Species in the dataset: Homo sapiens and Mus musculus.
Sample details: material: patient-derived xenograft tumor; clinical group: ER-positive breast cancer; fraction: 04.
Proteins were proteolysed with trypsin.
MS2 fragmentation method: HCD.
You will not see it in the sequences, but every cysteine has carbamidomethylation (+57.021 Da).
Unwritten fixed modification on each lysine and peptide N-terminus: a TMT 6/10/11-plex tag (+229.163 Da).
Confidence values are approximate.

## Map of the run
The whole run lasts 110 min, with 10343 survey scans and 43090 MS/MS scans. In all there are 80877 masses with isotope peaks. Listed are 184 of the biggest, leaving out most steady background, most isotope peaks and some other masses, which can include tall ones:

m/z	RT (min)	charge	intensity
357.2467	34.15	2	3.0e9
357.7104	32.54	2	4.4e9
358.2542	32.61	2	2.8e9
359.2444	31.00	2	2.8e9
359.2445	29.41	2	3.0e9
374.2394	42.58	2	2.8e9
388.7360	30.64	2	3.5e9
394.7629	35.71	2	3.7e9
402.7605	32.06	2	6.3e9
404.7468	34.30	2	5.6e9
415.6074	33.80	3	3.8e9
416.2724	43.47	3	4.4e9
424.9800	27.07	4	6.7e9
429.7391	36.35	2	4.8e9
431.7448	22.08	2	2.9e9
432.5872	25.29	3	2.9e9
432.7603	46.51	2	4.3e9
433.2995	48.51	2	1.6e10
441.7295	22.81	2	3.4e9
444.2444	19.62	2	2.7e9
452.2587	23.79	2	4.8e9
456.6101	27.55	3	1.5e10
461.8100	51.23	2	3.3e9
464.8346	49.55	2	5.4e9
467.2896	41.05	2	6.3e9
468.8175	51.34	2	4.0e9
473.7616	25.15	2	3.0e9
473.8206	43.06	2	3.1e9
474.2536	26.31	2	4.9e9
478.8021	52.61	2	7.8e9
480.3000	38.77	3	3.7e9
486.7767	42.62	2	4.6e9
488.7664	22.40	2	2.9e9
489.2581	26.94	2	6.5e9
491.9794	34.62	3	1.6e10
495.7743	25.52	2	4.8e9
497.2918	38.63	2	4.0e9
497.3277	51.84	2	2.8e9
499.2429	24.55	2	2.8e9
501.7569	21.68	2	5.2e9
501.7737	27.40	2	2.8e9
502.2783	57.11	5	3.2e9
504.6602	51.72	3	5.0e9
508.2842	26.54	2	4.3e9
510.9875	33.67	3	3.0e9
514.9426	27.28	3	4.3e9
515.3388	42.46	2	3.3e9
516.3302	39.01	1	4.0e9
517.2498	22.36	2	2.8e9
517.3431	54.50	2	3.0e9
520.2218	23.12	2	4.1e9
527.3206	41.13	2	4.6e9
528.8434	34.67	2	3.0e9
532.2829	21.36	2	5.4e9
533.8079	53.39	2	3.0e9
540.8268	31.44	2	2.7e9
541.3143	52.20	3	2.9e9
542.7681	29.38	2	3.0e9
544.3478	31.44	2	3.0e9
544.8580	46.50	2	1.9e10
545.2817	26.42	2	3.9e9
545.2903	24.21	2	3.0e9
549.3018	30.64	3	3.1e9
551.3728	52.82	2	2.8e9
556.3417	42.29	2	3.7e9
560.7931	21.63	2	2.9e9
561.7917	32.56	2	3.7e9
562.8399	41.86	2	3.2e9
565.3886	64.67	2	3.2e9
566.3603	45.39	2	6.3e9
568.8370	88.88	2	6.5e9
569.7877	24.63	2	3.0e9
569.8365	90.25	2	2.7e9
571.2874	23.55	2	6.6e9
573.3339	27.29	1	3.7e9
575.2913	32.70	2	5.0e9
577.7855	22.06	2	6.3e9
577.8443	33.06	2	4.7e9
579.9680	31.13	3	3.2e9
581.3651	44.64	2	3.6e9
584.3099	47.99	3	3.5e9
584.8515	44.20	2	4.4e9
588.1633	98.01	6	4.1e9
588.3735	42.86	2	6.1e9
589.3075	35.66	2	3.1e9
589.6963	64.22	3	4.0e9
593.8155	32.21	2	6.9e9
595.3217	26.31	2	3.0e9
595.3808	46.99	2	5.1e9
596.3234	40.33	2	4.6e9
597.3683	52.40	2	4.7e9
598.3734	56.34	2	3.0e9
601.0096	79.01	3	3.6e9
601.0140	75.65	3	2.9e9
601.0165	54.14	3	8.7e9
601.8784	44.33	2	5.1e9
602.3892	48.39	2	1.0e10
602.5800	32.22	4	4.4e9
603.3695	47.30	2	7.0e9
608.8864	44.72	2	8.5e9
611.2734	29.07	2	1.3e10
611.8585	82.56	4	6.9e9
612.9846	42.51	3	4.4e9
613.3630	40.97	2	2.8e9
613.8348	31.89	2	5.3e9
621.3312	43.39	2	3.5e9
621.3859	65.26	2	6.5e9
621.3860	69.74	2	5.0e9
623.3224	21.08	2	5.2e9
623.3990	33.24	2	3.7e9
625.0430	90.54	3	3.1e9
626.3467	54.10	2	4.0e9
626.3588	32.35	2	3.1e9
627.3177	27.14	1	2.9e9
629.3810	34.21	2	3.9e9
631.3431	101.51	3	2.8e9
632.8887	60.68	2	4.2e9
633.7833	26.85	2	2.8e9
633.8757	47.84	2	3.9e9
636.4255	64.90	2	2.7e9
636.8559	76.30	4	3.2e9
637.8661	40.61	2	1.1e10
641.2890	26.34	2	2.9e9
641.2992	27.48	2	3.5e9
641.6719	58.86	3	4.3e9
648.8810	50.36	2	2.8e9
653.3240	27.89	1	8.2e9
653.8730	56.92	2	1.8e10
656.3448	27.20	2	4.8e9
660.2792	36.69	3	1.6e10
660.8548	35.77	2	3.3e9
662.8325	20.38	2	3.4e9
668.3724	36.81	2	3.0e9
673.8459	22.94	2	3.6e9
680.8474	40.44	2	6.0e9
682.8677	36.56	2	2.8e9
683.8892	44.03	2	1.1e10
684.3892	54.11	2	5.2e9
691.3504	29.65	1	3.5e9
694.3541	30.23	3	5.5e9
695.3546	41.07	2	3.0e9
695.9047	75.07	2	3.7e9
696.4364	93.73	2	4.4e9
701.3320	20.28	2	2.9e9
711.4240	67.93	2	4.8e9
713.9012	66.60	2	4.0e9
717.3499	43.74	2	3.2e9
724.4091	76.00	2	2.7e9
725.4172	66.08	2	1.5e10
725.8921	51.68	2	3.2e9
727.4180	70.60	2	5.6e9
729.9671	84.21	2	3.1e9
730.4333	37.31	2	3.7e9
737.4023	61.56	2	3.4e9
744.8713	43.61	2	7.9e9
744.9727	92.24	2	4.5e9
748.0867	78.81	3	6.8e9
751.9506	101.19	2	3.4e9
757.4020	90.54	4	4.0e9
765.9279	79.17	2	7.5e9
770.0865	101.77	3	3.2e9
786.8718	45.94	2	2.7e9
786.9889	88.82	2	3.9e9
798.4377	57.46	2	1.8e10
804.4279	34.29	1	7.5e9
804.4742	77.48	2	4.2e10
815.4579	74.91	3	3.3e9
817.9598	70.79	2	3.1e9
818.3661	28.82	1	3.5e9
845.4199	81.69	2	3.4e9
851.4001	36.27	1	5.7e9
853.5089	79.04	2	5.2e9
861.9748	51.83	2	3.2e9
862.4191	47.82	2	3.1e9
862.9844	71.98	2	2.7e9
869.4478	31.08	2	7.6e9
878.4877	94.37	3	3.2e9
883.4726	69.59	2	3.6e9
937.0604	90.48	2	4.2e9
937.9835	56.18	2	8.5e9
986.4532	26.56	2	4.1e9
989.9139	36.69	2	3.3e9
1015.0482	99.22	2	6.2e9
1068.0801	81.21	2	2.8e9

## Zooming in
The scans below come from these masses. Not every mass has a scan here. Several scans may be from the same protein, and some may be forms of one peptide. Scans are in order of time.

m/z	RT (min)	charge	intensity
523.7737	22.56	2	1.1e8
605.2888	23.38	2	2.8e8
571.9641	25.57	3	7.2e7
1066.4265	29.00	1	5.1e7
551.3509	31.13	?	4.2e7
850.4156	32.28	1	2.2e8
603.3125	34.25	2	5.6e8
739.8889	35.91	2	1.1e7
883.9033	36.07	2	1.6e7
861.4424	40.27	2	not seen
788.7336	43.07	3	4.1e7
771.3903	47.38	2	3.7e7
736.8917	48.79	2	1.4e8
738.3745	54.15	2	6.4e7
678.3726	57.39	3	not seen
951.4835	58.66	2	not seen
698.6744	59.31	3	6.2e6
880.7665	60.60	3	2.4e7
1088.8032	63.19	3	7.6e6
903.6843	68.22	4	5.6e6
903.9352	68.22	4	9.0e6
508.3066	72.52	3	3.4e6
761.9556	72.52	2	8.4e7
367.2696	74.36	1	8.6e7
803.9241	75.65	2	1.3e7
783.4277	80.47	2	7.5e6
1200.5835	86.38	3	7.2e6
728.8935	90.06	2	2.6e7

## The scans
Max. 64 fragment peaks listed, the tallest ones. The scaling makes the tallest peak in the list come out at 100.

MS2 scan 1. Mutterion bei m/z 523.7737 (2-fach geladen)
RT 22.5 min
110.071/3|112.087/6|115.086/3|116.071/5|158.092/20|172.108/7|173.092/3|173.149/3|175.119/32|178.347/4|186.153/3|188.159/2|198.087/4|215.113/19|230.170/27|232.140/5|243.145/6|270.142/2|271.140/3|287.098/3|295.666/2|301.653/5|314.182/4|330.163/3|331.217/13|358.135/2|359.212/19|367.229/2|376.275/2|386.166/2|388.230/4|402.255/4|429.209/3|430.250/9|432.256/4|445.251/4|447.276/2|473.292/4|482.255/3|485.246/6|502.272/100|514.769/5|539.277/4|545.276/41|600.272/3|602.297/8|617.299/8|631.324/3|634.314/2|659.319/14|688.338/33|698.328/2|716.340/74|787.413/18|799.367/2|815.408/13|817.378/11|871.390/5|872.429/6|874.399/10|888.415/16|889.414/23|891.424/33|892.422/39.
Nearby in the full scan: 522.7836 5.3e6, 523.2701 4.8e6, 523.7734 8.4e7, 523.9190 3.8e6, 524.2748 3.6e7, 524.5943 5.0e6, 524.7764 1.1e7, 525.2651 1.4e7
Peptide call: EADGGGVGR - 0.99
Source protein: Remodeling and spacing factor 1 (RSF1, Q96T23, Homo sapiens)
What each peak is: 175.12 = y1+, 232.14 = y2+, 388.23 = y4+, 445.25 = y5+, 502.27 = y6+, 617.30 = y7+, 688.34 = y8+, 359.21 = b1+, 430.25 = b2+, 545.28 = b3+, 602.30 = b4+, 659.32 = b5+, 716.34 = b6+, 815.41 = b7+, 872.43 = b8+, 158.09 = y1-NH3+, 215.11 = y2-NH3+, 314.18 = y3-NH3+, 485.25 = y6-NH3+, 600.27 = y7-NH3+, 698.33 = b6-H2O+, 331.22 = a1+, 402.26 = a2+, 631.32 = a5+, 787.41 = a7+, 514.77 = p-H2O++, 271.14 = int GGGV, 287.10 = int DGGG, 112.09 = immonium R-NH3, 230.17 = intact tag

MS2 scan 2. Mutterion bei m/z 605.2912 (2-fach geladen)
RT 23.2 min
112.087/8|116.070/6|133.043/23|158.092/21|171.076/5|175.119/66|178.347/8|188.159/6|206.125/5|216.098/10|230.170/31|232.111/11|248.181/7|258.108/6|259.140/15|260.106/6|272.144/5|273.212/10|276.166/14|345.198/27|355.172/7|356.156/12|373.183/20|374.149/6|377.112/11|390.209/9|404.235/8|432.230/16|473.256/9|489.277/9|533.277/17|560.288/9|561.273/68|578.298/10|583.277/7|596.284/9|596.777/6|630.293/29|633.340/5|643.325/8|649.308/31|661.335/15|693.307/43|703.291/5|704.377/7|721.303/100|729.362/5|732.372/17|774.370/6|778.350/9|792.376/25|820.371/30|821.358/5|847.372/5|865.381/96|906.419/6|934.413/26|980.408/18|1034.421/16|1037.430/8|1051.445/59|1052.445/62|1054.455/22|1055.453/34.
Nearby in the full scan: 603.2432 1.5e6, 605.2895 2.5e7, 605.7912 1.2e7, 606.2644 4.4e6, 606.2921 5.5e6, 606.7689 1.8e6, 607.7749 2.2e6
Peptide call: DSECVNTR - 0.99
Source protein: Latent-transforming growth factor beta-binding protein 2 (Ltbp2, O08999, Mus musculus)
What each peak is: 175.12 = y1+, 276.17 = y2+, 390.21 = y3+, 489.28 = y4+, 649.31 = y5+, 778.35 = y6+, 865.38 = y7+, 345.20 = b1+, 432.23 = b2+, 561.27 = b3+, 721.30 = b4+, 820.37 = b5+, 934.41 = b6+, 158.09 = y1-NH3+, 259.14 = y2-NH3+, 373.18 = y3-NH3+, 847.37 = y7-H2O+, 703.29 = b4-H2O+, 404.24 = a2+, 533.28 = a3+, 693.31 = a4+, 792.38 = a5+, 906.42 = a6+, 596.28 = p-H2O++, 596.78 = p-NH3++, 216.10 = int NT, 232.11 = int CV-CO, 260.11 = int CV, 374.15 = int CVN, 377.11 = int SEC, 112.09 = immonium R-NH3, 133.04 = immonium C(cam), 230.17 = intact tag

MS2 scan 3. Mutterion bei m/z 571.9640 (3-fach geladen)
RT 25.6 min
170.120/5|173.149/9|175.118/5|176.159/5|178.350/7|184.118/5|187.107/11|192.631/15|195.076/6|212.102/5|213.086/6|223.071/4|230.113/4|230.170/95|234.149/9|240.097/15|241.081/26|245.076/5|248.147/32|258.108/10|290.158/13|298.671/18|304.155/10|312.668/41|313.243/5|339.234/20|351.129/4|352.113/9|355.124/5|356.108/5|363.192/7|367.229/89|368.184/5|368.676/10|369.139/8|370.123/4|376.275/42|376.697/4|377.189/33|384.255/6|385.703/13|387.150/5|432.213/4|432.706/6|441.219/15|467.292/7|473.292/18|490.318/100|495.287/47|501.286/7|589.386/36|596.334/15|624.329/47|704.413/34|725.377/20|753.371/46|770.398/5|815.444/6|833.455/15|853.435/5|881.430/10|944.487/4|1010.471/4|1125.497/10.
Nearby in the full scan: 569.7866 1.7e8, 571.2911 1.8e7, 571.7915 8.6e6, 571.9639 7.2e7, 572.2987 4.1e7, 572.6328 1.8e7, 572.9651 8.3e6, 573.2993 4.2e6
Peptide call: HQEEQEDVNK - 0.99
Source protein: Major facilitator superfamily domain-containing protein 6 (MFSD6, Q6ZSS7, Homo sapiens)
What each peak is: 376.28 = y1+, 490.32 = y2+, 589.39 = y3+, 704.41 = y4+, 833.46 = y5+, 367.23 = b1+, 184.12 = b1++, 495.29 = b2+, 248.15 = b2++, 624.33 = b3+, 312.67 = b3++, 753.37 = b4+, 377.19 = b4++, 881.43 = b5+, 441.22 = b5++, 1010.47 = b6+, 1125.50 = b7+, 473.29 = y2-NH3+, 815.44 = y5-H2O+, 944.49 = y6-NH3+, 304.16 = b3-NH3++, 368.18 = b4-H2O++, 368.68 = b4-NH3++, 432.21 = b5-H2O++, 432.71 = b5-NH3++, 339.23 = a1+, 467.29 = a2+, 596.33 = a3+, 725.38 = a4+, 853.44 = a5+, 230.11 = int QE-CO, 240.10 = int QE-H2O, 245.08 = int ED, 258.11 = int QE, 369.14 = int QEE-H2O, 387.15 = int QEE, 230.17 = intact tag

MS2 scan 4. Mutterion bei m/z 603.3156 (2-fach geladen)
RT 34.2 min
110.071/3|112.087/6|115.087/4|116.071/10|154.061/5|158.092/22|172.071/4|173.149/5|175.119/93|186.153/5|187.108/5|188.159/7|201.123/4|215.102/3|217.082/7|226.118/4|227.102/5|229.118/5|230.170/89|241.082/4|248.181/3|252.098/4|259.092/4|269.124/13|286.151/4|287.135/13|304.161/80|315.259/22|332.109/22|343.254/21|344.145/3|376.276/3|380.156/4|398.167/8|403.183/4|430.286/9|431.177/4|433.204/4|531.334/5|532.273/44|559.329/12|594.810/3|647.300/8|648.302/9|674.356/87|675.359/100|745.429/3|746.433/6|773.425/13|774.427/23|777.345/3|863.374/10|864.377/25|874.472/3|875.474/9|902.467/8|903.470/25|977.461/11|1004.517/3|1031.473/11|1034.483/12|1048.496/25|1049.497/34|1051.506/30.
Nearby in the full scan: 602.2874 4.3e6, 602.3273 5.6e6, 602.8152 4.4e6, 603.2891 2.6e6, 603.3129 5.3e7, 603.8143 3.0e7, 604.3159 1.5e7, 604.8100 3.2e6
Peptide call: ISEDVEER - 0.99
Source protein: Microfibrillar-associated protein 1 (MFAP1, P55081, Homo sapiens) (or a close relative)
What each peak is: 175.12 = y1+, 304.16 = y2+, 433.20 = y3+, 532.27 = y4+, 647.30 = y5+, 863.37 = y7+, 343.25 = b1+, 430.29 = b2+, 559.33 = b3+, 674.36 = b4+, 773.43 = b5+, 902.47 = b6+, 158.09 = y1-NH3+, 286.15 = y2-H2O+, 287.14 = y2-NH3+, 315.26 = a1+, 531.33 = a3+, 745.43 = a5+, 874.47 = a6+, 187.11 = int DV-CO, 201.12 = int VE-CO, 215.10 = int DV, 217.08 = int SE, 229.12 = int VE, 241.08 = int EE-H2O, 259.09 = int EE, 332.11 = int SED, 344.15 = int EDV, 431.18 = int SEDV, 112.09 = immonium R-NH3, 230.17 = intact tag

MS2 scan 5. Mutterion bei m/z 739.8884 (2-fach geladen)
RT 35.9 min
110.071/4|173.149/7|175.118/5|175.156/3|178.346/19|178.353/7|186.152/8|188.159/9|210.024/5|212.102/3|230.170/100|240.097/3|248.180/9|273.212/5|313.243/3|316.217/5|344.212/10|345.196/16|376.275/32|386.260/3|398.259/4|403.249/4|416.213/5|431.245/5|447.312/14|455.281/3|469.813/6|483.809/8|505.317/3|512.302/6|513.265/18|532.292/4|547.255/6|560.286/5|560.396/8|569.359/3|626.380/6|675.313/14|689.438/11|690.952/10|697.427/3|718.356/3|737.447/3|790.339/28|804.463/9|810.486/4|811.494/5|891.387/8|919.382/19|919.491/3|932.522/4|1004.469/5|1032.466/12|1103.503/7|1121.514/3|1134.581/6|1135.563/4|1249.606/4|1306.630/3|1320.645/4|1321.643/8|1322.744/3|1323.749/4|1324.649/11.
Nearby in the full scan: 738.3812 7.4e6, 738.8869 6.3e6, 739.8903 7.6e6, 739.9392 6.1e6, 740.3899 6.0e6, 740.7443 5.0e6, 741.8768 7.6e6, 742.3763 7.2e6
Peptide call: NSEDDELAK - 0.99
Source protein: Remodeling and spacing factor 1 (RSF1, Q96T23, Homo sapiens)
What each peak is: 376.28 = y1+, 447.31 = y2+, 560.40 = y3+, 689.44 = y4+, 804.46 = y5+, 919.49 = y6+, 1135.56 = y8+, 344.21 = b1+, 431.25 = b2+, 560.29 = b3+, 675.31 = b4+, 790.34 = b5+, 919.38 = b6+, 1032.47 = b7+, 1103.50 = b8+, 316.22 = a1+, 403.25 = a2+, 532.29 = a3+, 891.39 = a6+, 1004.47 = a7+, 230.17 = intact tag

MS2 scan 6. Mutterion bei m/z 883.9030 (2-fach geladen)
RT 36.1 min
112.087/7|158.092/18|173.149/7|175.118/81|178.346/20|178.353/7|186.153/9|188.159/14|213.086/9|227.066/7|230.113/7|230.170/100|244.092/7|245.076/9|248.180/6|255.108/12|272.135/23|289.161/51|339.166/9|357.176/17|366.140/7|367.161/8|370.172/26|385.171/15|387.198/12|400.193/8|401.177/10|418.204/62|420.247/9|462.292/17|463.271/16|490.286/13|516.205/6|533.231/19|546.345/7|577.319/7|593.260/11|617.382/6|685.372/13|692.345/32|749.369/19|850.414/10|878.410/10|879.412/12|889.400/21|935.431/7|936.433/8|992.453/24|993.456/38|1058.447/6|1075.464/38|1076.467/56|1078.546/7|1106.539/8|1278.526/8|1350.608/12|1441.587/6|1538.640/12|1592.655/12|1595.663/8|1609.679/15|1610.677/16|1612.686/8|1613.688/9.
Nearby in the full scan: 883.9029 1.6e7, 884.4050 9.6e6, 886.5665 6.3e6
Peptide call: PYSDGEGGIEDENR - 0.99
Source protein: Nuclear pore complex protein Nup205 (NUP205, Q92621, Homo sapiens)
What each peak is: 175.12 = y1+, 289.16 = y2+, 418.20 = y3+, 533.23 = y4+, 889.40 = y8+, 1075.46 = y10+, 490.29 = b2+, 577.32 = b3+, 692.35 = b4+, 749.37 = b5+, 878.41 = b6+, 935.43 = b7+, 992.45 = b8+, 158.09 = y1-NH3+, 272.14 = y2-NH3+, 400.19 = y3-H2O+, 401.18 = y3-NH3+, 516.21 = y4-NH3+, 1058.45 = y10-NH3+, 462.29 = a2+, 850.41 = a6+, 227.07 = int ED-H2O, 244.09 = int EN, 245.08 = int ED, 357.18 = int EGGI, 112.09 = immonium R-NH3, 230.17 = intact tag, 936.43 = b7+ isotope

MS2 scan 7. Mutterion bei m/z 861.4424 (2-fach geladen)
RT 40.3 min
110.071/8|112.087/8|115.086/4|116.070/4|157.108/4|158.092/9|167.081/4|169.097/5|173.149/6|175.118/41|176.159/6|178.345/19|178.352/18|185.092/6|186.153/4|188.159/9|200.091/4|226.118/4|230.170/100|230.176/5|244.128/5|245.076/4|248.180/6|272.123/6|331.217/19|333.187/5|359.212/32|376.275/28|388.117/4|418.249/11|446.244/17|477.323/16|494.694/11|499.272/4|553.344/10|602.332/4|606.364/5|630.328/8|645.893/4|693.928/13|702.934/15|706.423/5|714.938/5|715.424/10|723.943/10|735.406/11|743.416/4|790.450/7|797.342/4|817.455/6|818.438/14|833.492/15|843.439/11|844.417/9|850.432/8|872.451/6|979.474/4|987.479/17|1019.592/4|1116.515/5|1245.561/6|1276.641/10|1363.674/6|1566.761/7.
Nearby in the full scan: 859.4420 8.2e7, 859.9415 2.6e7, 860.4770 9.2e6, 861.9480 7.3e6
Peptide call: ESPSLEDEETK - 0.99
Source protein: Remodeling and spacing factor 1 (RSF1, Q96T23, Homo sapiens)
What each peak is: 376.28 = y1+, 477.32 = y2+, 606.36 = y3+, 735.41 = y4+, 850.43 = y5+, 979.47 = y6+, 1276.64 = y9+, 1363.67 = y10+, 359.21 = b1+, 446.24 = b2+, 630.33 = b4+, 743.42 = b5+, 872.45 = b6+, 987.48 = b7+, 1116.52 = b8+, 1245.56 = b9+, 331.22 = a1+, 418.25 = a2+, 602.33 = a4+, 272.12 = int SPS, 230.17 = intact tag

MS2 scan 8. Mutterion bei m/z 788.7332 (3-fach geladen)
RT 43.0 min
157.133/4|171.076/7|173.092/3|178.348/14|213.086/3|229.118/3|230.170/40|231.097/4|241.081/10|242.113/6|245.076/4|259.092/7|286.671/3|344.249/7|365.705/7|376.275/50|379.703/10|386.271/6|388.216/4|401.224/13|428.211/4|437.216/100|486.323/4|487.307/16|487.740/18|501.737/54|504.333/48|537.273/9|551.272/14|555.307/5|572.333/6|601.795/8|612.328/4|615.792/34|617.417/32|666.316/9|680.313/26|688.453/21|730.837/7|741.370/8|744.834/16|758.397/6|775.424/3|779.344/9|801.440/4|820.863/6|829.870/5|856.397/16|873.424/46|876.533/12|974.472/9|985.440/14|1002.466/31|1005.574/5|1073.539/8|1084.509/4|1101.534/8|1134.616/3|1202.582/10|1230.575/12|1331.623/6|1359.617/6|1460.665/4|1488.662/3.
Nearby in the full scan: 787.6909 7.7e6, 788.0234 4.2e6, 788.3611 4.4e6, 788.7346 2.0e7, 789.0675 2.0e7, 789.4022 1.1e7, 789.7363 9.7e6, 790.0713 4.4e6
Peptide call: RGEGEDEVEEESTALQK - 0.99
Source protein: Remodeling and spacing factor 1 (RSF1, Q96T23, Homo sapiens)
What each peak is: 376.28 = y1+, 504.33 = y2+, 617.42 = y3+, 688.45 = y4+, 876.53 = y6+, 1005.57 = y7+, 1134.62 = y8+, 386.27 = b1+, 572.33 = b3+, 286.67 = b3++, 758.40 = b5+, 379.70 = b5++, 873.42 = b6+, 437.22 = b6++, 1002.47 = b7+, 501.74 = b7++, 1101.53 = b8+, 551.27 = b8++, 1230.58 = b9+, 615.79 = b9++, 1359.62 = b10+, 680.31 = b10++, 1488.66 = b11+, 744.83 = b11++, 486.32 = y2-H2O+, 487.31 = y2-NH3+, 555.31 = b3-NH3+, 612.33 = b4-NH3+, 741.37 = b5-NH3+, 856.40 = b6-NH3+, 428.21 = b6-H2O++, 985.44 = b7-NH3+, 1084.51 = b8-NH3+, 779.34 = b12-H2O++, 829.87 = b13-H2O++, 974.47 = a7+, 1073.54 = a8+, 1202.58 = a9+, 1331.62 = a10+, 1460.67 = a11+, 173.09 = int TA, 229.12 = int EV, 231.10 = int EE-CO, 241.08 = int EE-H2O, 245.08 = int ED, 259.09 = int EE, 230.17 = intact tag

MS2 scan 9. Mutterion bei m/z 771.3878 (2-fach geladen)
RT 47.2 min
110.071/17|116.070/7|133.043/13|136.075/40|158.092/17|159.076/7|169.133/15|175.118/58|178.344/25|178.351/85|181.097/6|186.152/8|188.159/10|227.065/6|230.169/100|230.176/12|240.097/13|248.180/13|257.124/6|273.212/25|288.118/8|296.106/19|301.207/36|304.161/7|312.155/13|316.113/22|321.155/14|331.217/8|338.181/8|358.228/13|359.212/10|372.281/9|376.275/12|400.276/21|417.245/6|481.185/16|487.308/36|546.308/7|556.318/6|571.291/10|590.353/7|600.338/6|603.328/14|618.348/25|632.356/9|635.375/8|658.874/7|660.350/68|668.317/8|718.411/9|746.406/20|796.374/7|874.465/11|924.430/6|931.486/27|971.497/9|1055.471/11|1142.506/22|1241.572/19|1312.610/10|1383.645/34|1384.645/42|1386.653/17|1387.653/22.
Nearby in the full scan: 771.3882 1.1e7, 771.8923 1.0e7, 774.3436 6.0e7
Peptide call: AVSMQQGLCYR - 0.99
Source protein: Latent-transforming growth factor beta-binding protein 2 (Ltbp2, O08999, Mus musculus)
What each peak is: 175.12 = y1+, 338.18 = y2+, 668.32 = y5+, 796.37 = y6+, 924.43 = y7+, 1055.47 = y8+, 1142.51 = y9+, 1241.57 = y10+, 301.21 = b1+, 400.28 = b2+, 487.31 = b3+, 618.35 = b4+, 746.41 = b5+, 874.47 = b6+, 931.49 = b7+, 158.09 = y1-NH3+, 321.16 = y2-NH3+, 481.19 = y3-NH3+, 600.34 = b4-H2O+, 273.21 = a1+, 372.28 = a2+, 590.35 = a4+, 718.41 = a5+, 133.04 = immonium C(cam), 136.08 = immonium Y, 230.17 = intact tag

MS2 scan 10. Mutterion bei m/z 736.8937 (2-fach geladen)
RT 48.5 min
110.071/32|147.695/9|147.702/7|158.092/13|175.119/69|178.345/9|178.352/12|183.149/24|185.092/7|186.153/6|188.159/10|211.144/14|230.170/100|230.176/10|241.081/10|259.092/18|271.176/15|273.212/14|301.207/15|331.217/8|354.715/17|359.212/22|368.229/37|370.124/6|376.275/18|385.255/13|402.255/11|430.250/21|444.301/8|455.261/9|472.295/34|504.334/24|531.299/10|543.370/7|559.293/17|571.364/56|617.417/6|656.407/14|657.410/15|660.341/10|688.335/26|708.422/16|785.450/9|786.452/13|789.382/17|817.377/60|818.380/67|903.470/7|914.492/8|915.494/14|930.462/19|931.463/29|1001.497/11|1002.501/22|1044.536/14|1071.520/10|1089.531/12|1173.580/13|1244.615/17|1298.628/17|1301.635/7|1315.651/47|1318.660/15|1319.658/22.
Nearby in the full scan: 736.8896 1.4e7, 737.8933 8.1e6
Peptide call: AEEEELASPLR - 0.99
Source protein: Latent-transforming growth factor beta-binding protein 2 (Ltbp2, O08999, Mus musculus)
What each peak is: 175.12 = y1+, 385.26 = y3+, 656.41 = y6+, 785.45 = y7+, 914.49 = y8+, 301.21 = b1+, 430.25 = b2+, 559.29 = b3+, 688.34 = b4+, 817.38 = b5+, 930.46 = b6+, 1001.50 = b7+, 158.09 = y1-NH3+, 271.18 = y2-NH3+, 368.23 = y3-NH3+, 455.26 = y4-NH3+, 273.21 = a1+, 402.26 = a2+, 531.30 = a3+, 660.34 = a4+, 789.38 = a5+, 230.17 = intact tag

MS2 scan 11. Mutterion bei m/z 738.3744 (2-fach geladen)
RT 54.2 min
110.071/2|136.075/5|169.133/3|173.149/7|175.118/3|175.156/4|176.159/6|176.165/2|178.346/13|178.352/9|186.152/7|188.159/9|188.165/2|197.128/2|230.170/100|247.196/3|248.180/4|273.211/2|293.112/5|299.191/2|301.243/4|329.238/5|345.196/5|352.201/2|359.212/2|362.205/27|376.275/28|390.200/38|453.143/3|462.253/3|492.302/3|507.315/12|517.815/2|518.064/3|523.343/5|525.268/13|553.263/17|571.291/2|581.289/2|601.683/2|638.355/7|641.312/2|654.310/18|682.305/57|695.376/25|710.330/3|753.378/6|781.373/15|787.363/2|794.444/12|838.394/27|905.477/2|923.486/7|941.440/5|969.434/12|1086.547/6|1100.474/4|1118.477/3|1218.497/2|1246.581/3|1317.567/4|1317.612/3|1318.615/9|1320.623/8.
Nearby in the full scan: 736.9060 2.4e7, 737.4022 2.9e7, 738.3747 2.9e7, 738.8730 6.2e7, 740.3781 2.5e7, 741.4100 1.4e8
Peptide call: CYEVGMMK - 0.99
Source protein: Estrogen receptor (ESR1, P03372, Homo sapiens)
What each peak is: 376.28 = y1+, 507.32 = y2+, 638.36 = y3+, 695.38 = y4+, 794.44 = y5+, 923.49 = y6+, 1086.55 = y7+, 390.20 = b1+, 553.26 = b2+, 682.31 = b3+, 781.37 = b4+, 838.39 = b5+, 969.43 = b6+, 1100.47 = b7+, 905.48 = y6-H2O+, 362.21 = a1+, 525.27 = a2+, 654.31 = a3+, 753.38 = a4+, 941.44 = a6+, 293.11 = int YE, 136.08 = immonium Y, 230.17 = intact tag

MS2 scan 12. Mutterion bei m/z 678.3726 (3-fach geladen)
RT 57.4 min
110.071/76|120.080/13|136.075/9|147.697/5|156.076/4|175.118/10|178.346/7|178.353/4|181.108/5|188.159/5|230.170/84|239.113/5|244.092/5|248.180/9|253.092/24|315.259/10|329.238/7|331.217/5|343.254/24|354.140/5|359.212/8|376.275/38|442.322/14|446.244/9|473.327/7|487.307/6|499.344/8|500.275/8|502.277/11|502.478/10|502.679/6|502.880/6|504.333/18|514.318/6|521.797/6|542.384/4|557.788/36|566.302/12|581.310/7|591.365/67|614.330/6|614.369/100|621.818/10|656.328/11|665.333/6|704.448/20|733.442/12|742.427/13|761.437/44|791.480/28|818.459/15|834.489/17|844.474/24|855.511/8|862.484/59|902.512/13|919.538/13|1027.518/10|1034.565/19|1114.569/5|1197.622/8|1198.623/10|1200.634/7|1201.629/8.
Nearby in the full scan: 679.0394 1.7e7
Peptide call: LVGDFTHDQSISQK - 0.99
Source protein: Nuclear pore complex protein Nup205 (NUP205, Q92621, Homo sapiens)
What each peak is: 376.28 = y1+, 504.33 = y2+, 591.37 = y3+, 704.45 = y4+, 791.48 = y5+, 919.54 = y6+, 1034.57 = y7+, 343.25 = b1+, 442.32 = b2+, 499.34 = b3+, 614.37 = b4+, 761.44 = b5+, 862.48 = b6+, 500.28 = b7++, 1114.57 = b8+, 557.79 = b8++, 621.82 = b9++, 665.33 = b10++, 487.31 = y2-NH3+, 902.51 = y6-NH3+, 844.47 = b6-H2O+, 656.33 = b10-H2O++, 315.26 = a1+, 733.44 = a5+, 834.49 = a6+, 239.11 = int TH, 244.09 = int DQ, 253.09 = int HD, 354.14 = int THD, 110.07 = immonium H, 120.08 = immonium F, 230.17 = intact tag

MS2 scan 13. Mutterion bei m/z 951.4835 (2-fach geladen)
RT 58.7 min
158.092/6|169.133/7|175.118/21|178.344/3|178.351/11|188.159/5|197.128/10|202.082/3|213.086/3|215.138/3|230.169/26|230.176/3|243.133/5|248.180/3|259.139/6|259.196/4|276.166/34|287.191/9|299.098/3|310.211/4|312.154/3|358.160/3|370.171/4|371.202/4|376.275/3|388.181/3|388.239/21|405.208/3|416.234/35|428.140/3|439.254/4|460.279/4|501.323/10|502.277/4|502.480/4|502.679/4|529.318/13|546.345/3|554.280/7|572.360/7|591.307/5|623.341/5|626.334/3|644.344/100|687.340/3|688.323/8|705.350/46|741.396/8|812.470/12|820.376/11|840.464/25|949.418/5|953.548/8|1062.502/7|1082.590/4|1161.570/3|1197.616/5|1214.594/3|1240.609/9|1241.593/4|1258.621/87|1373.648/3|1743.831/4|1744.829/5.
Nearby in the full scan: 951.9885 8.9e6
Peptide call: GELDPVLEDNSVETR - 0.99
Source protein: Latent-transforming growth factor beta-binding protein 2 (Ltbp2, O08999, Mus musculus)
What each peak is: 175.12 = y1+, 276.17 = y2+, 405.21 = y3+, 591.31 = y5+, 705.35 = y6+, 820.38 = y7+, 949.42 = y8+, 1062.50 = y9+, 1161.57 = y10+, 1258.62 = y11+, 1373.65 = y12+, 287.19 = b1+, 416.23 = b2+, 529.32 = b3+, 644.34 = b4+, 741.40 = b5+, 840.46 = b6+, 953.55 = b7+, 1082.59 = b8+, 1197.62 = b9+, 158.09 = y1-NH3+, 259.14 = y2-NH3+, 388.18 = y3-NH3+, 688.32 = y6-NH3+, 1240.61 = y11-H2O+, 1241.59 = y11-NH3+, 626.33 = b4-H2O+, 259.20 = a1+, 388.24 = a2+, 501.32 = a3+, 812.47 = a6+, 169.13 = int PV-CO, 197.13 = int PV, 202.08 = int NS, 213.09 = int DP, 215.14 = int EL-CO, 243.13 = int EL, 310.21 = int PVL, 312.15 = int DPV, 358.16 = int ELD, 439.25 = int PVLE, 554.28 = int PVLED, 230.17 = intact tag

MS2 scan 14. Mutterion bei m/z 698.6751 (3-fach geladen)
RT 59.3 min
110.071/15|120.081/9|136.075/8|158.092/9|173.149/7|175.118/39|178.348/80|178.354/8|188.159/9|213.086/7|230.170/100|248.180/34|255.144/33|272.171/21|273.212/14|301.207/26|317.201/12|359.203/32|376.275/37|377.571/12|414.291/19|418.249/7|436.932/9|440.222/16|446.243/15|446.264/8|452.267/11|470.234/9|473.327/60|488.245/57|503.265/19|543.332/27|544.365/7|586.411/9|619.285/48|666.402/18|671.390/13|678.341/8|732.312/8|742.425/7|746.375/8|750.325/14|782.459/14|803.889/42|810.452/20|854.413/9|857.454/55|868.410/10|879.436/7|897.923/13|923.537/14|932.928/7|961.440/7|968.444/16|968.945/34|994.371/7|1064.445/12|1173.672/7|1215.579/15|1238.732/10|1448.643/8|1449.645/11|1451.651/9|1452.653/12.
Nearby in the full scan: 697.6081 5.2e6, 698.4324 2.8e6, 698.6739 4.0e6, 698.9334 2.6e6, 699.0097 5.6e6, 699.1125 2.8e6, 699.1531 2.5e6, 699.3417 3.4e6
Peptide call: AIEQADLLQEEDESPR, carrying a sodium ion in place of a proton (+21.982 Da) at an undetermined site - 0.90
Source protein: AP-1 complex subunit sigma-1A (AP1S1, P61966, Homo sapiens)
What each peak is: 175.12 = y1+, 272.17 = y2+, 359.20 = y3+, 488.25 = y4+, 732.31 = y6+, 1215.58 = y10+, 301.21 = b1+, 414.29 = b2+, 543.33 = b3+, 671.39 = b4+, 742.43 = b5+, 879.44 = b6+, 158.09 = y1-NH3+, 255.14 = y2-NH3+, 470.23 = y4-H2O+, 273.21 = a1+, 230.17 = intact tag

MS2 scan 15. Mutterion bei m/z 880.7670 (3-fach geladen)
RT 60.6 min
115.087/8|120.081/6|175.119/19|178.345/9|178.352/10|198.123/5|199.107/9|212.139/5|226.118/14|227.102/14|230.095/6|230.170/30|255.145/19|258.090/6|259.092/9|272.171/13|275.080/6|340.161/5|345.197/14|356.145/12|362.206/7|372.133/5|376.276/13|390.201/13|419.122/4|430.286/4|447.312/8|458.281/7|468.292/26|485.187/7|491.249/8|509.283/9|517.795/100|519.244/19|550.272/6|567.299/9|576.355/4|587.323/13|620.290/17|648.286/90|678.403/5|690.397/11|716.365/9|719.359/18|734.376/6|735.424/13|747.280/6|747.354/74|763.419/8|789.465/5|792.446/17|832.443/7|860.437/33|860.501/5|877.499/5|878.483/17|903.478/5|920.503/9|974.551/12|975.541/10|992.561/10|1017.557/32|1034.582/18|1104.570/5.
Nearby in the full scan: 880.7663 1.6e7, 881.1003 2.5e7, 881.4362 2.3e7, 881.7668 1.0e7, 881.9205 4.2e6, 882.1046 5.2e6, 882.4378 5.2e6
Peptide call: CEEVIPEEEFDPQNARPVPR - 0.90
Source protein: Latent-transforming growth factor beta-binding protein 2 (Ltbp2, O08999, Mus musculus)
What each peak is: 175.12 = y1+, 272.17 = y2+, 468.29 = y4+, 1034.58 = y9+, 517.80 = y9++, 390.20 = b1+, 519.24 = b2+, 648.29 = b3+, 747.35 = b4+, 860.44 = b5+, 255.15 = y2-NH3+, 678.40 = y6-NH3+, 792.45 = y7-NH3+, 920.50 = y8-NH3+, 1017.56 = y9-NH3+, 509.28 = y9-NH3++, 362.21 = a1+, 491.25 = a2+, 620.29 = a3+, 719.36 = a4+, 832.44 = a5+, 198.12 = int PQ-CO, 199.11 = int PE-CO, 226.12 = int PQ, 227.10 = int PE, 259.09 = int EE, 340.16 = int PQN, 356.15 = int PEE, 485.19 = int PEEE, 567.30 = int PQNAR, 747.28 = int PEEEFD, 120.08 = immonium F, 230.17 = intact tag

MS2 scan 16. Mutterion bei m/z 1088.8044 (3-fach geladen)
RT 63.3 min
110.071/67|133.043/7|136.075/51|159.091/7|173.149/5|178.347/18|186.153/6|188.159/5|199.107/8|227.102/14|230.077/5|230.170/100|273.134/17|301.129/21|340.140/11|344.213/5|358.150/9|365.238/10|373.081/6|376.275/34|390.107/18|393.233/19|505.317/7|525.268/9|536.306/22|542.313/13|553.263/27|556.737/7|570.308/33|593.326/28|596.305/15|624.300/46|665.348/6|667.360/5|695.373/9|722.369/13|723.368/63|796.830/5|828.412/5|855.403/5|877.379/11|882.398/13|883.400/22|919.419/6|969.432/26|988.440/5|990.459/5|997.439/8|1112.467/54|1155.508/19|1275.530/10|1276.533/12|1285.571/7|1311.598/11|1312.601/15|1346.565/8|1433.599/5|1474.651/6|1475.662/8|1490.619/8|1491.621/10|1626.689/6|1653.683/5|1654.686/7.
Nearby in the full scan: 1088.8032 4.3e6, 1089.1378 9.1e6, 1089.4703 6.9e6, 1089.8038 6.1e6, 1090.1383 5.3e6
Peptide call: YCAVCNDYASGYHYGVWSCEGCK - 0.99
Source protein: Estrogen receptor (ESR1, P03372, Homo sapiens)
What each peak is: 376.28 = y1+, 536.31 = y2+, 593.33 = y3+, 722.37 = y4+, 882.40 = y5+, 969.43 = y6+, 1155.51 = y7+, 1311.60 = y9+, 1474.65 = y10+, 393.23 = b1+, 553.26 = b2+, 624.30 = b3+, 723.37 = b4+, 883.40 = b5+, 997.44 = b6+, 1112.47 = b7+, 1275.53 = b8+, 1346.57 = b9+, 1433.60 = b10+, 1490.62 = b11+, 1653.68 = b12+, 365.24 = a1+, 525.27 = a2+, 596.31 = a3+, 695.37 = a4+, 855.40 = a5+, 230.08 = int ND, 273.13 = int YH-CO, 301.13 = int YH, 358.15 = int GYH, 390.11 = int CND, 110.07 = immonium H, 133.04 = immonium C(cam), 136.08 = immonium Y, 159.09 = immonium W, 230.17 = intact tag, 1276.53 = b8+ isotope, 1312.60 = y9+ isotope, 1475.66 = y10+ isotope, 1491.62 = b11+ isotope, 1654.69 = b12+ isotope

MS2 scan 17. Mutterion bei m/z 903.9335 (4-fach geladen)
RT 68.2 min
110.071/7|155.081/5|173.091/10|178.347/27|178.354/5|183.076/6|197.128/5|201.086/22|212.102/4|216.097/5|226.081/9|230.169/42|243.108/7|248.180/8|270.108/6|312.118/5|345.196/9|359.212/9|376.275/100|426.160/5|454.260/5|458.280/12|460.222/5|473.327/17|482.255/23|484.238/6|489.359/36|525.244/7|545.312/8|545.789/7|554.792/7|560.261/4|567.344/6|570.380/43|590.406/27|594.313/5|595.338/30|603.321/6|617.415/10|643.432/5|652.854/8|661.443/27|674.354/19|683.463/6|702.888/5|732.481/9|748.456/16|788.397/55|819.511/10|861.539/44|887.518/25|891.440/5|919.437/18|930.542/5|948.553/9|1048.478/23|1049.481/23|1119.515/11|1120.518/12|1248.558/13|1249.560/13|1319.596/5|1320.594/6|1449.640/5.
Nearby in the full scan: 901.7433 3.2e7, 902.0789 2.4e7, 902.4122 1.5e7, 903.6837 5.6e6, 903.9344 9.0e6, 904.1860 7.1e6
Peptide call: EVSENMEAEAENQAESQTAEGTVESAATIK selected as M+1 - 0.55 or EVSENMEAEAEN[Deamidated]QAESQTAEGTVESAATIK - 0.30 or EVSENMEAEAENQ[Deamidated]AESQTAEGTVESAATIK - 0.05 or EVSENMEAEAENQAESQ[Deamidated]TAEGTVESAATIK - 0.05
Either deamidation, or the instrument picked a heavier isotope.
Source protein: Nuclear autoantigenic sperm protein (Nasp, Q99MD9, Mus musculus)
What each peak is under the best match: 376.28 = y1+, 489.36 = y2+, 590.41 = y3+, 661.44 = y4+, 732.48 = y5+, 819.51 = y6+, 948.55 = y7+, 359.21 = b1+, 458.28 = b2+, 545.31 = b3+, 674.35 = b4+, 788.40 = b5+, 919.44 = b6+, 1048.48 = b7+, 1119.52 = b8+, 1248.56 = b9+, 1319.60 = b10+, 643.43 = y4-H2O+, 930.54 = y7-H2O+, 891.44 = a6+, 155.08 = int TA-H2O, 173.09 = int TA, 183.08 = int EA-H2O, 201.09 = int EA, 216.10 = int SQ, 243.11 = int NQ, 230.17 = intact tag, 1049.48 = b7+ isotope, 1120.52 = b8+ isotope, 1249.56 = b9+ isotope, 1320.59 = b10+ isotope

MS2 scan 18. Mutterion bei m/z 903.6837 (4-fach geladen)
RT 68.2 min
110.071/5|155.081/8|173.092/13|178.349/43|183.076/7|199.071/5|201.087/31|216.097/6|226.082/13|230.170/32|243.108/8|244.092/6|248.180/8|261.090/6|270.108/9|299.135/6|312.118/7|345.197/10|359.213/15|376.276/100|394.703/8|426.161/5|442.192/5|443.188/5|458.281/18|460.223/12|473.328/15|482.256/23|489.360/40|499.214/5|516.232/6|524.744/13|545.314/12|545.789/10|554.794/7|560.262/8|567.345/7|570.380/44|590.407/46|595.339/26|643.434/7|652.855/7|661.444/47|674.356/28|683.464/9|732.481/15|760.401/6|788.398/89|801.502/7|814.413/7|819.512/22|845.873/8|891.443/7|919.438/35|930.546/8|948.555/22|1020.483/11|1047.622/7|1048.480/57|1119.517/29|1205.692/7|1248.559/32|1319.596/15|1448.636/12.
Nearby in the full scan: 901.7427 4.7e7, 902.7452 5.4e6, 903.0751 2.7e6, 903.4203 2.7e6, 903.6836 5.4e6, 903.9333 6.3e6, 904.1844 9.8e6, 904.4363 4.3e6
Peptide call: EVSENMEAEAENQAESQTAEGTVESAATIK - 0.99
Source protein: Nuclear autoantigenic sperm protein (Nasp, Q99MD9, Mus musculus)
What each peak is: 376.28 = y1+, 489.36 = y2+, 590.41 = y3+, 661.44 = y4+, 732.48 = y5+, 819.51 = y6+, 948.56 = y7+, 1047.62 = y8+, 1205.69 = y10+, 359.21 = b1+, 458.28 = b2+, 545.31 = b3+, 674.36 = b4+, 788.40 = b5+, 919.44 = b6+, 1048.48 = b7+, 1119.52 = b8+, 1248.56 = b9+, 1319.60 = b10+, 1448.64 = b11+, 643.43 = y4-H2O+, 801.50 = y6-H2O+, 930.55 = y7-H2O+, 760.40 = a5+, 891.44 = a6+, 1020.48 = a7+, 155.08 = int TA-H2O, 173.09 = int TA, 183.08 = int EA-H2O, 201.09 = int EA, 216.10 = int SQ, 226.08 = int EN-H2O, 243.11 = int NQ, 244.09 = int EN, 261.09 = int ME, 443.19 = int AENQ, 230.17 = intact tag

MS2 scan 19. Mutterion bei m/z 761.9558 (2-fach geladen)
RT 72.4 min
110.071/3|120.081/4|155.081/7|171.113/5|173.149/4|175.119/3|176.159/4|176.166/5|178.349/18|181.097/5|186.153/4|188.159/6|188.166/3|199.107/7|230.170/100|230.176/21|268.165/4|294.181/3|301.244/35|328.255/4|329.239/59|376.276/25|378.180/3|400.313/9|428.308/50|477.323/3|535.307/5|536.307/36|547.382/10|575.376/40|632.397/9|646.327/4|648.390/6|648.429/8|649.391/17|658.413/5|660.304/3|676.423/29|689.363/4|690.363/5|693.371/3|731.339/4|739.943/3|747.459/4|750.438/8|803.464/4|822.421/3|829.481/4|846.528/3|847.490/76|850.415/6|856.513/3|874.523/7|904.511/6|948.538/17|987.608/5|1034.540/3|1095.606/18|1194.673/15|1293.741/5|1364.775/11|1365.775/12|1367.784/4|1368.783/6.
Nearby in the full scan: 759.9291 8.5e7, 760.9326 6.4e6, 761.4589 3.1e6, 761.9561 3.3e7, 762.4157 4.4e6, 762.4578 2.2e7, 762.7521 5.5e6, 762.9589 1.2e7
Peptide call: VVFTPTICK - 0.99
Source protein: Latent-transforming growth factor beta-binding protein 2 (Ltbp2, O08999, Mus musculus)
What each peak is: 376.28 = y1+, 536.31 = y2+, 649.39 = y3+, 750.44 = y4+, 847.49 = y5+, 948.54 = y6+, 1095.61 = y7+, 1194.67 = y8+, 329.24 = b1+, 428.31 = b2+, 575.38 = b3+, 676.42 = b4+, 874.52 = b6+, 987.61 = b7+, 829.48 = y5-H2O+, 658.41 = b4-H2O+, 856.51 = b6-H2O+, 301.24 = a1+, 400.31 = a2+, 547.38 = a3+, 648.43 = a4+, 846.53 = a6+, 171.11 = int TP-CO, 181.10 = int TP-H2O, 199.11 = int TP, 120.08 = immonium F, 230.17 = intact tag

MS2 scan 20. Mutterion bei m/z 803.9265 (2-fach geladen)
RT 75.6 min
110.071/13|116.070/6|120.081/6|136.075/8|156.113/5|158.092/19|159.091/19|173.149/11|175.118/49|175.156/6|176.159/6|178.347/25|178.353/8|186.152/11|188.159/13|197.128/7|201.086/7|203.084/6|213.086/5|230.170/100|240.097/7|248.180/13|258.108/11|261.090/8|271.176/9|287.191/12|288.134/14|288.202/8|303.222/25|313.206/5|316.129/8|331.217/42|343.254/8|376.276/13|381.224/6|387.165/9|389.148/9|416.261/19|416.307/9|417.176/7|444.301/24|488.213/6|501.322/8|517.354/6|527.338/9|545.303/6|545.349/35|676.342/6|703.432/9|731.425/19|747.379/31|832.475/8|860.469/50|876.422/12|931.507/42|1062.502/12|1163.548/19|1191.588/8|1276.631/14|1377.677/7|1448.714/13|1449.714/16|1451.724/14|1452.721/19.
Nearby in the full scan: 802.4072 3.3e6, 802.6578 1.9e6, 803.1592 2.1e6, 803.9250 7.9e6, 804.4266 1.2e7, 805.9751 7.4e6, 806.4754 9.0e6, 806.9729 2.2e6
Peptide call: TLTWEAMEQIR - 0.99
Source protein: Neugrin (NGRN, Q9NPE2, Homo sapiens)
What each peak is: 175.12 = y1+, 288.20 = y2+, 416.26 = y3+, 545.30 = y4+, 676.34 = y5+, 747.38 = y6+, 876.42 = y7+, 1062.50 = y8+, 1163.55 = y9+, 1276.63 = y10+, 331.22 = b1+, 444.30 = b2+, 545.35 = b3+, 731.43 = b4+, 860.47 = b5+, 931.51 = b6+, 1191.59 = b8+, 158.09 = y1-NH3+, 271.18 = y2-NH3+, 527.34 = b3-H2O+, 303.22 = a1+, 416.31 = a2+, 517.35 = a3+, 703.43 = a4+, 832.48 = a5+, 201.09 = int EA, 203.08 = int AM, 240.10 = int EQ-H2O, 258.11 = int EQ, 261.09 = int ME, 288.13 = int TW, 316.13 = int WE, 387.17 = int WEA, 389.15 = int MEQ, 417.18 = int TWE, 488.21 = int TWEA, 159.09 = immonium W, 230.17 = intact tag

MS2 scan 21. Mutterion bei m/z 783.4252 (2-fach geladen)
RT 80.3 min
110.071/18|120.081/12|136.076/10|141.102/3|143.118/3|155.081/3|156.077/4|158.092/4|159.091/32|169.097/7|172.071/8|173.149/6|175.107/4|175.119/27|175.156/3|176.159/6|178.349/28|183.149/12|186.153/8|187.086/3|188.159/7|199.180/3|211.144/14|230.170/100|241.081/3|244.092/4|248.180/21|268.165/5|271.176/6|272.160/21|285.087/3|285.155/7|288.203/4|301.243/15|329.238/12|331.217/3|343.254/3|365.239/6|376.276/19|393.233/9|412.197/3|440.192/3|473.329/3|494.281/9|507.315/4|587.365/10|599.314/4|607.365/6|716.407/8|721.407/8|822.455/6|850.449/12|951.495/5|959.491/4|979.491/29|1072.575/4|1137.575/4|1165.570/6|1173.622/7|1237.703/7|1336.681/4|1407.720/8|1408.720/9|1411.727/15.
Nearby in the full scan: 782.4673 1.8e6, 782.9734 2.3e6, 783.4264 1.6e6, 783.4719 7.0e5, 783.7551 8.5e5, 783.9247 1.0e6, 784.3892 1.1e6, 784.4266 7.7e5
Peptide call: YTLNEEWLLR - 0.99
Source protein: Plexin-D1 (Plxnd1, Q3UH93, Mus musculus)
What each peak is: 175.12 = y1+, 288.20 = y2+, 587.37 = y4+, 716.41 = y5+, 959.49 = y7+, 1072.58 = y8+, 1173.62 = y9+, 393.23 = b1+, 494.28 = b2+, 607.37 = b3+, 721.41 = b4+, 850.45 = b5+, 979.49 = b6+, 1165.57 = b7+, 158.09 = y1-NH3+, 271.18 = y2-NH3+, 365.24 = a1+, 822.46 = a5+, 951.50 = a6+, 1137.58 = a7+, 136.08 = immonium Y, 159.09 = immonium W, 230.17 = intact tag

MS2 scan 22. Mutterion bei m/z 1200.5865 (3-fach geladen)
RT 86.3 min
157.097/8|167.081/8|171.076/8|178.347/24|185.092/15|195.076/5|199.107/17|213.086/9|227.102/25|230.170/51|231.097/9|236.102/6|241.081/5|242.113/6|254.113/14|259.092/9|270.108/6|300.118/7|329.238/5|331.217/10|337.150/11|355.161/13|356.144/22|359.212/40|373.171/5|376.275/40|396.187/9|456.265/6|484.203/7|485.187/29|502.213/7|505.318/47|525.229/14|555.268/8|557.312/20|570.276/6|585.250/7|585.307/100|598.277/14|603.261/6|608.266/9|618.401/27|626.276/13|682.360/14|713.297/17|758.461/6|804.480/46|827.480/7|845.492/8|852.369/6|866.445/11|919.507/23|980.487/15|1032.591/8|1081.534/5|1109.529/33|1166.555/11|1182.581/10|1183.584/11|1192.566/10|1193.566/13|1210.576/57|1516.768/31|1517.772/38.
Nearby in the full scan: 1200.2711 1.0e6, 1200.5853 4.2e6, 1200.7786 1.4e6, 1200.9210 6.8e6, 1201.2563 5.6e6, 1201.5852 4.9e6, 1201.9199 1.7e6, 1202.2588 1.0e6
Peptide call: EPEPPSNETPSSTETSAIPEEEIDWIEK - 0.99
Source protein: Major facilitator superfamily domain-containing protein 6 (MFSD6, Q6ZSS7, Homo sapiens)
What each peak is: 376.28 = y1+, 505.32 = y2+, 618.40 = y3+, 804.48 = y4+, 919.51 = y5+, 1032.59 = y6+, 1516.77 = y10+, 359.21 = b1+, 456.27 = b2+, 585.31 = b3+, 682.36 = b4+, 866.45 = b6+, 980.49 = b7+, 1109.53 = b8+, 1210.58 = b9+, 1192.57 = b9-H2O+, 331.22 = a1+, 557.31 = a3+, 1081.53 = a8+, 1182.58 = a9+, 157.10 = int PS-CO, 167.08 = int PS-H2O, 185.09 = int PS, 199.11 = int TP, 213.09 = int ET-H2O, 227.10 = int PE, 231.10 = int ET, 241.08 = int EE-H2O, 259.09 = int EE, 356.14 = int PEE, 373.17 = int TPSS, 396.19 = int PPSN, 485.19 = int PEEE, 502.21 = int PSSTE, 525.23 = int PPSNE, 603.26 = int PSSTET, 626.28 = int PPSNET, 713.30 = int PEEEID, 230.17 = intact tag, 1183.58 = a9+ isotope, 1193.57 = b9-H2O+ isotope, 1517.77 = y10+ isotope

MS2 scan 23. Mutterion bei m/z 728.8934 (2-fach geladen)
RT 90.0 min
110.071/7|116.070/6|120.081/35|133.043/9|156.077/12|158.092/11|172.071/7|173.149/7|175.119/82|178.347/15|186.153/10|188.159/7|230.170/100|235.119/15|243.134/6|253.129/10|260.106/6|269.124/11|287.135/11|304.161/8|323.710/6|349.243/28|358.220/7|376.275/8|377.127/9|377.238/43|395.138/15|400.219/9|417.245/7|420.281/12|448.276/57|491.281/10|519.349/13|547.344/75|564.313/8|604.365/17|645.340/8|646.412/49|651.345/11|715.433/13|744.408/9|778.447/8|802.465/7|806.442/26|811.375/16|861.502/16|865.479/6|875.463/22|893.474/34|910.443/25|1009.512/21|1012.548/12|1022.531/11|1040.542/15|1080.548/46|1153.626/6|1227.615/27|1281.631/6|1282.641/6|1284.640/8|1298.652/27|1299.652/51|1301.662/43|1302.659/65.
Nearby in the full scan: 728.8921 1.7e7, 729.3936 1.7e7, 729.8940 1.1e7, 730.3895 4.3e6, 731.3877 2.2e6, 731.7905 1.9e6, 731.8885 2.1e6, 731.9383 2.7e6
Peptide call: FAVVCSFLER - 0.99
Source protein: Remodeling and spacing factor 1 (RSF1, Q96T23, Homo sapiens)
What each peak is: 175.12 = y1+, 304.16 = y2+, 417.25 = y3+, 564.31 = y4+, 651.35 = y5+, 811.38 = y6+, 910.44 = y7+, 1009.51 = y8+, 1080.55 = y9+, 377.24 = b1+, 448.28 = b2+, 547.34 = b3+, 646.41 = b4+, 806.44 = b5+, 893.47 = b6+, 1040.54 = b7+, 1153.63 = b8+, 158.09 = y1-NH3+, 287.14 = y2-NH3+, 400.22 = y3-NH3+, 875.46 = b6-H2O+, 1022.53 = b7-H2O+, 349.24 = a1+, 420.28 = a2+, 519.35 = a3+, 778.45 = a5+, 865.48 = a6+, 1012.55 = a7+, 243.13 = int LE, 260.11 = int VC, 377.13 = int CSF-H2O, 395.14 = int CSF, 120.08 = immonium F, 133.04 = immonium C(cam), 230.17 = intact tag

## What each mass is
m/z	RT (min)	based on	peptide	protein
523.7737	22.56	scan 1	EADGGGVGR	RSF1
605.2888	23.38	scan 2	DSECVNTR	Ltbp2
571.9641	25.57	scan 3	HQEEQEDVNK	MFSD6
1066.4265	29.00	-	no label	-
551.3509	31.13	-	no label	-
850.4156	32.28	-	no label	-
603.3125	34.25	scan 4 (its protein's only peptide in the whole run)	ISEDVEER	MFAP1 (or a close relative) (rests on one peptide)
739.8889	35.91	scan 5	NSEDDELAK	RSF1
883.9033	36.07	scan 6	PYSDGEGGIEDENR	NUP205
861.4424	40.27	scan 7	ESPSLEDEETK	RSF1
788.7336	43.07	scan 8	RGEGEDEVEEESTALQK	RSF1
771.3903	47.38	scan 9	AVSMQQGLCYR	Ltbp2
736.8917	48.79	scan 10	AEEEELASPLR	Ltbp2
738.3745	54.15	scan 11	CYEVGMMK	ESR1
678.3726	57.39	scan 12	LVGDFTHDQSISQK	NUP205
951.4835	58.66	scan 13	GELDPVLEDNSVETR	Ltbp2
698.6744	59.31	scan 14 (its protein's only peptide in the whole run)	AIEQADLLQEEDESPR with a sodium ion in place of a proton (+21.982 Da); the site is not settled	AP1S1 (rests on one peptide)
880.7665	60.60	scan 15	CEEVIPEEEFDPQNARPVPR	Ltbp2
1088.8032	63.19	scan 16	YCAVCNDYASGYHYGVWSCEGCK	ESR1
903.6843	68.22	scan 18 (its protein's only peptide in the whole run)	EVSENMEAEAENQAESQTAEGTVESAATIK	Nasp (rests on one peptide)
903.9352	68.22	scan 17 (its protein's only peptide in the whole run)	EVSENMEAEAENQAESQTAEGTVESAATIK selected as M+1 (uncertain)	Nasp (rests on one peptide)
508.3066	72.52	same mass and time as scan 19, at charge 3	VVFTPTICK	Ltbp2
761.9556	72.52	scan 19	VVFTPTICK	Ltbp2
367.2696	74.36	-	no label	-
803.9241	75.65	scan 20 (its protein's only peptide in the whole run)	TLTWEAMEQIR	NGRN (rests on one peptide)
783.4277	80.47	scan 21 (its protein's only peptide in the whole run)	YTLNEEWLLR	Plxnd1 (rests on one peptide)
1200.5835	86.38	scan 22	EPEPPSNETPSSTETSAIPEEEIDWIEK	MFSD6
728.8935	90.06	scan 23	FAVVCSFLER	RSF1

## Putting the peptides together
- Scans 1, 5, 7, 8 and 23: 5 peptides of Remodeling and spacing factor 1 (RSF1, Q96T23, Homo sapiens). These scans cover residues 23-32, 226-236, 800-816, 1040-1048 and 1257-1265 of its 1441 residues.
- Scans 2, 9, 10, 13, 15 and 19: 6 peptides of Latent-transforming growth factor beta-binding protein 2 (Ltbp2, O08999, Mus musculus). These scans cover residues 212-231, 338-346, 481-495, 621-628, 653-663 and 731-741 of its 1813 residues.
- Scans 3 and 22: 2 peptides of Major facilitator superfamily domain-containing protein 6 (MFSD6, Q6ZSS7, Homo sapiens). These scans cover residues 32-59 and 676-685 of its 791 residues.
- Scans 6 and 12: 2 peptides of Nuclear pore complex protein Nup205 (NUP205, Q92621, Homo sapiens). These scans cover residues 933-946 and 1151-1164 of its 2012 residues.
- Scans 11 and 16: 2 peptides of Estrogen receptor (ESR1, P03372, Homo sapiens). These scans cover residues 184-206 and 245-252 of its 595 residues.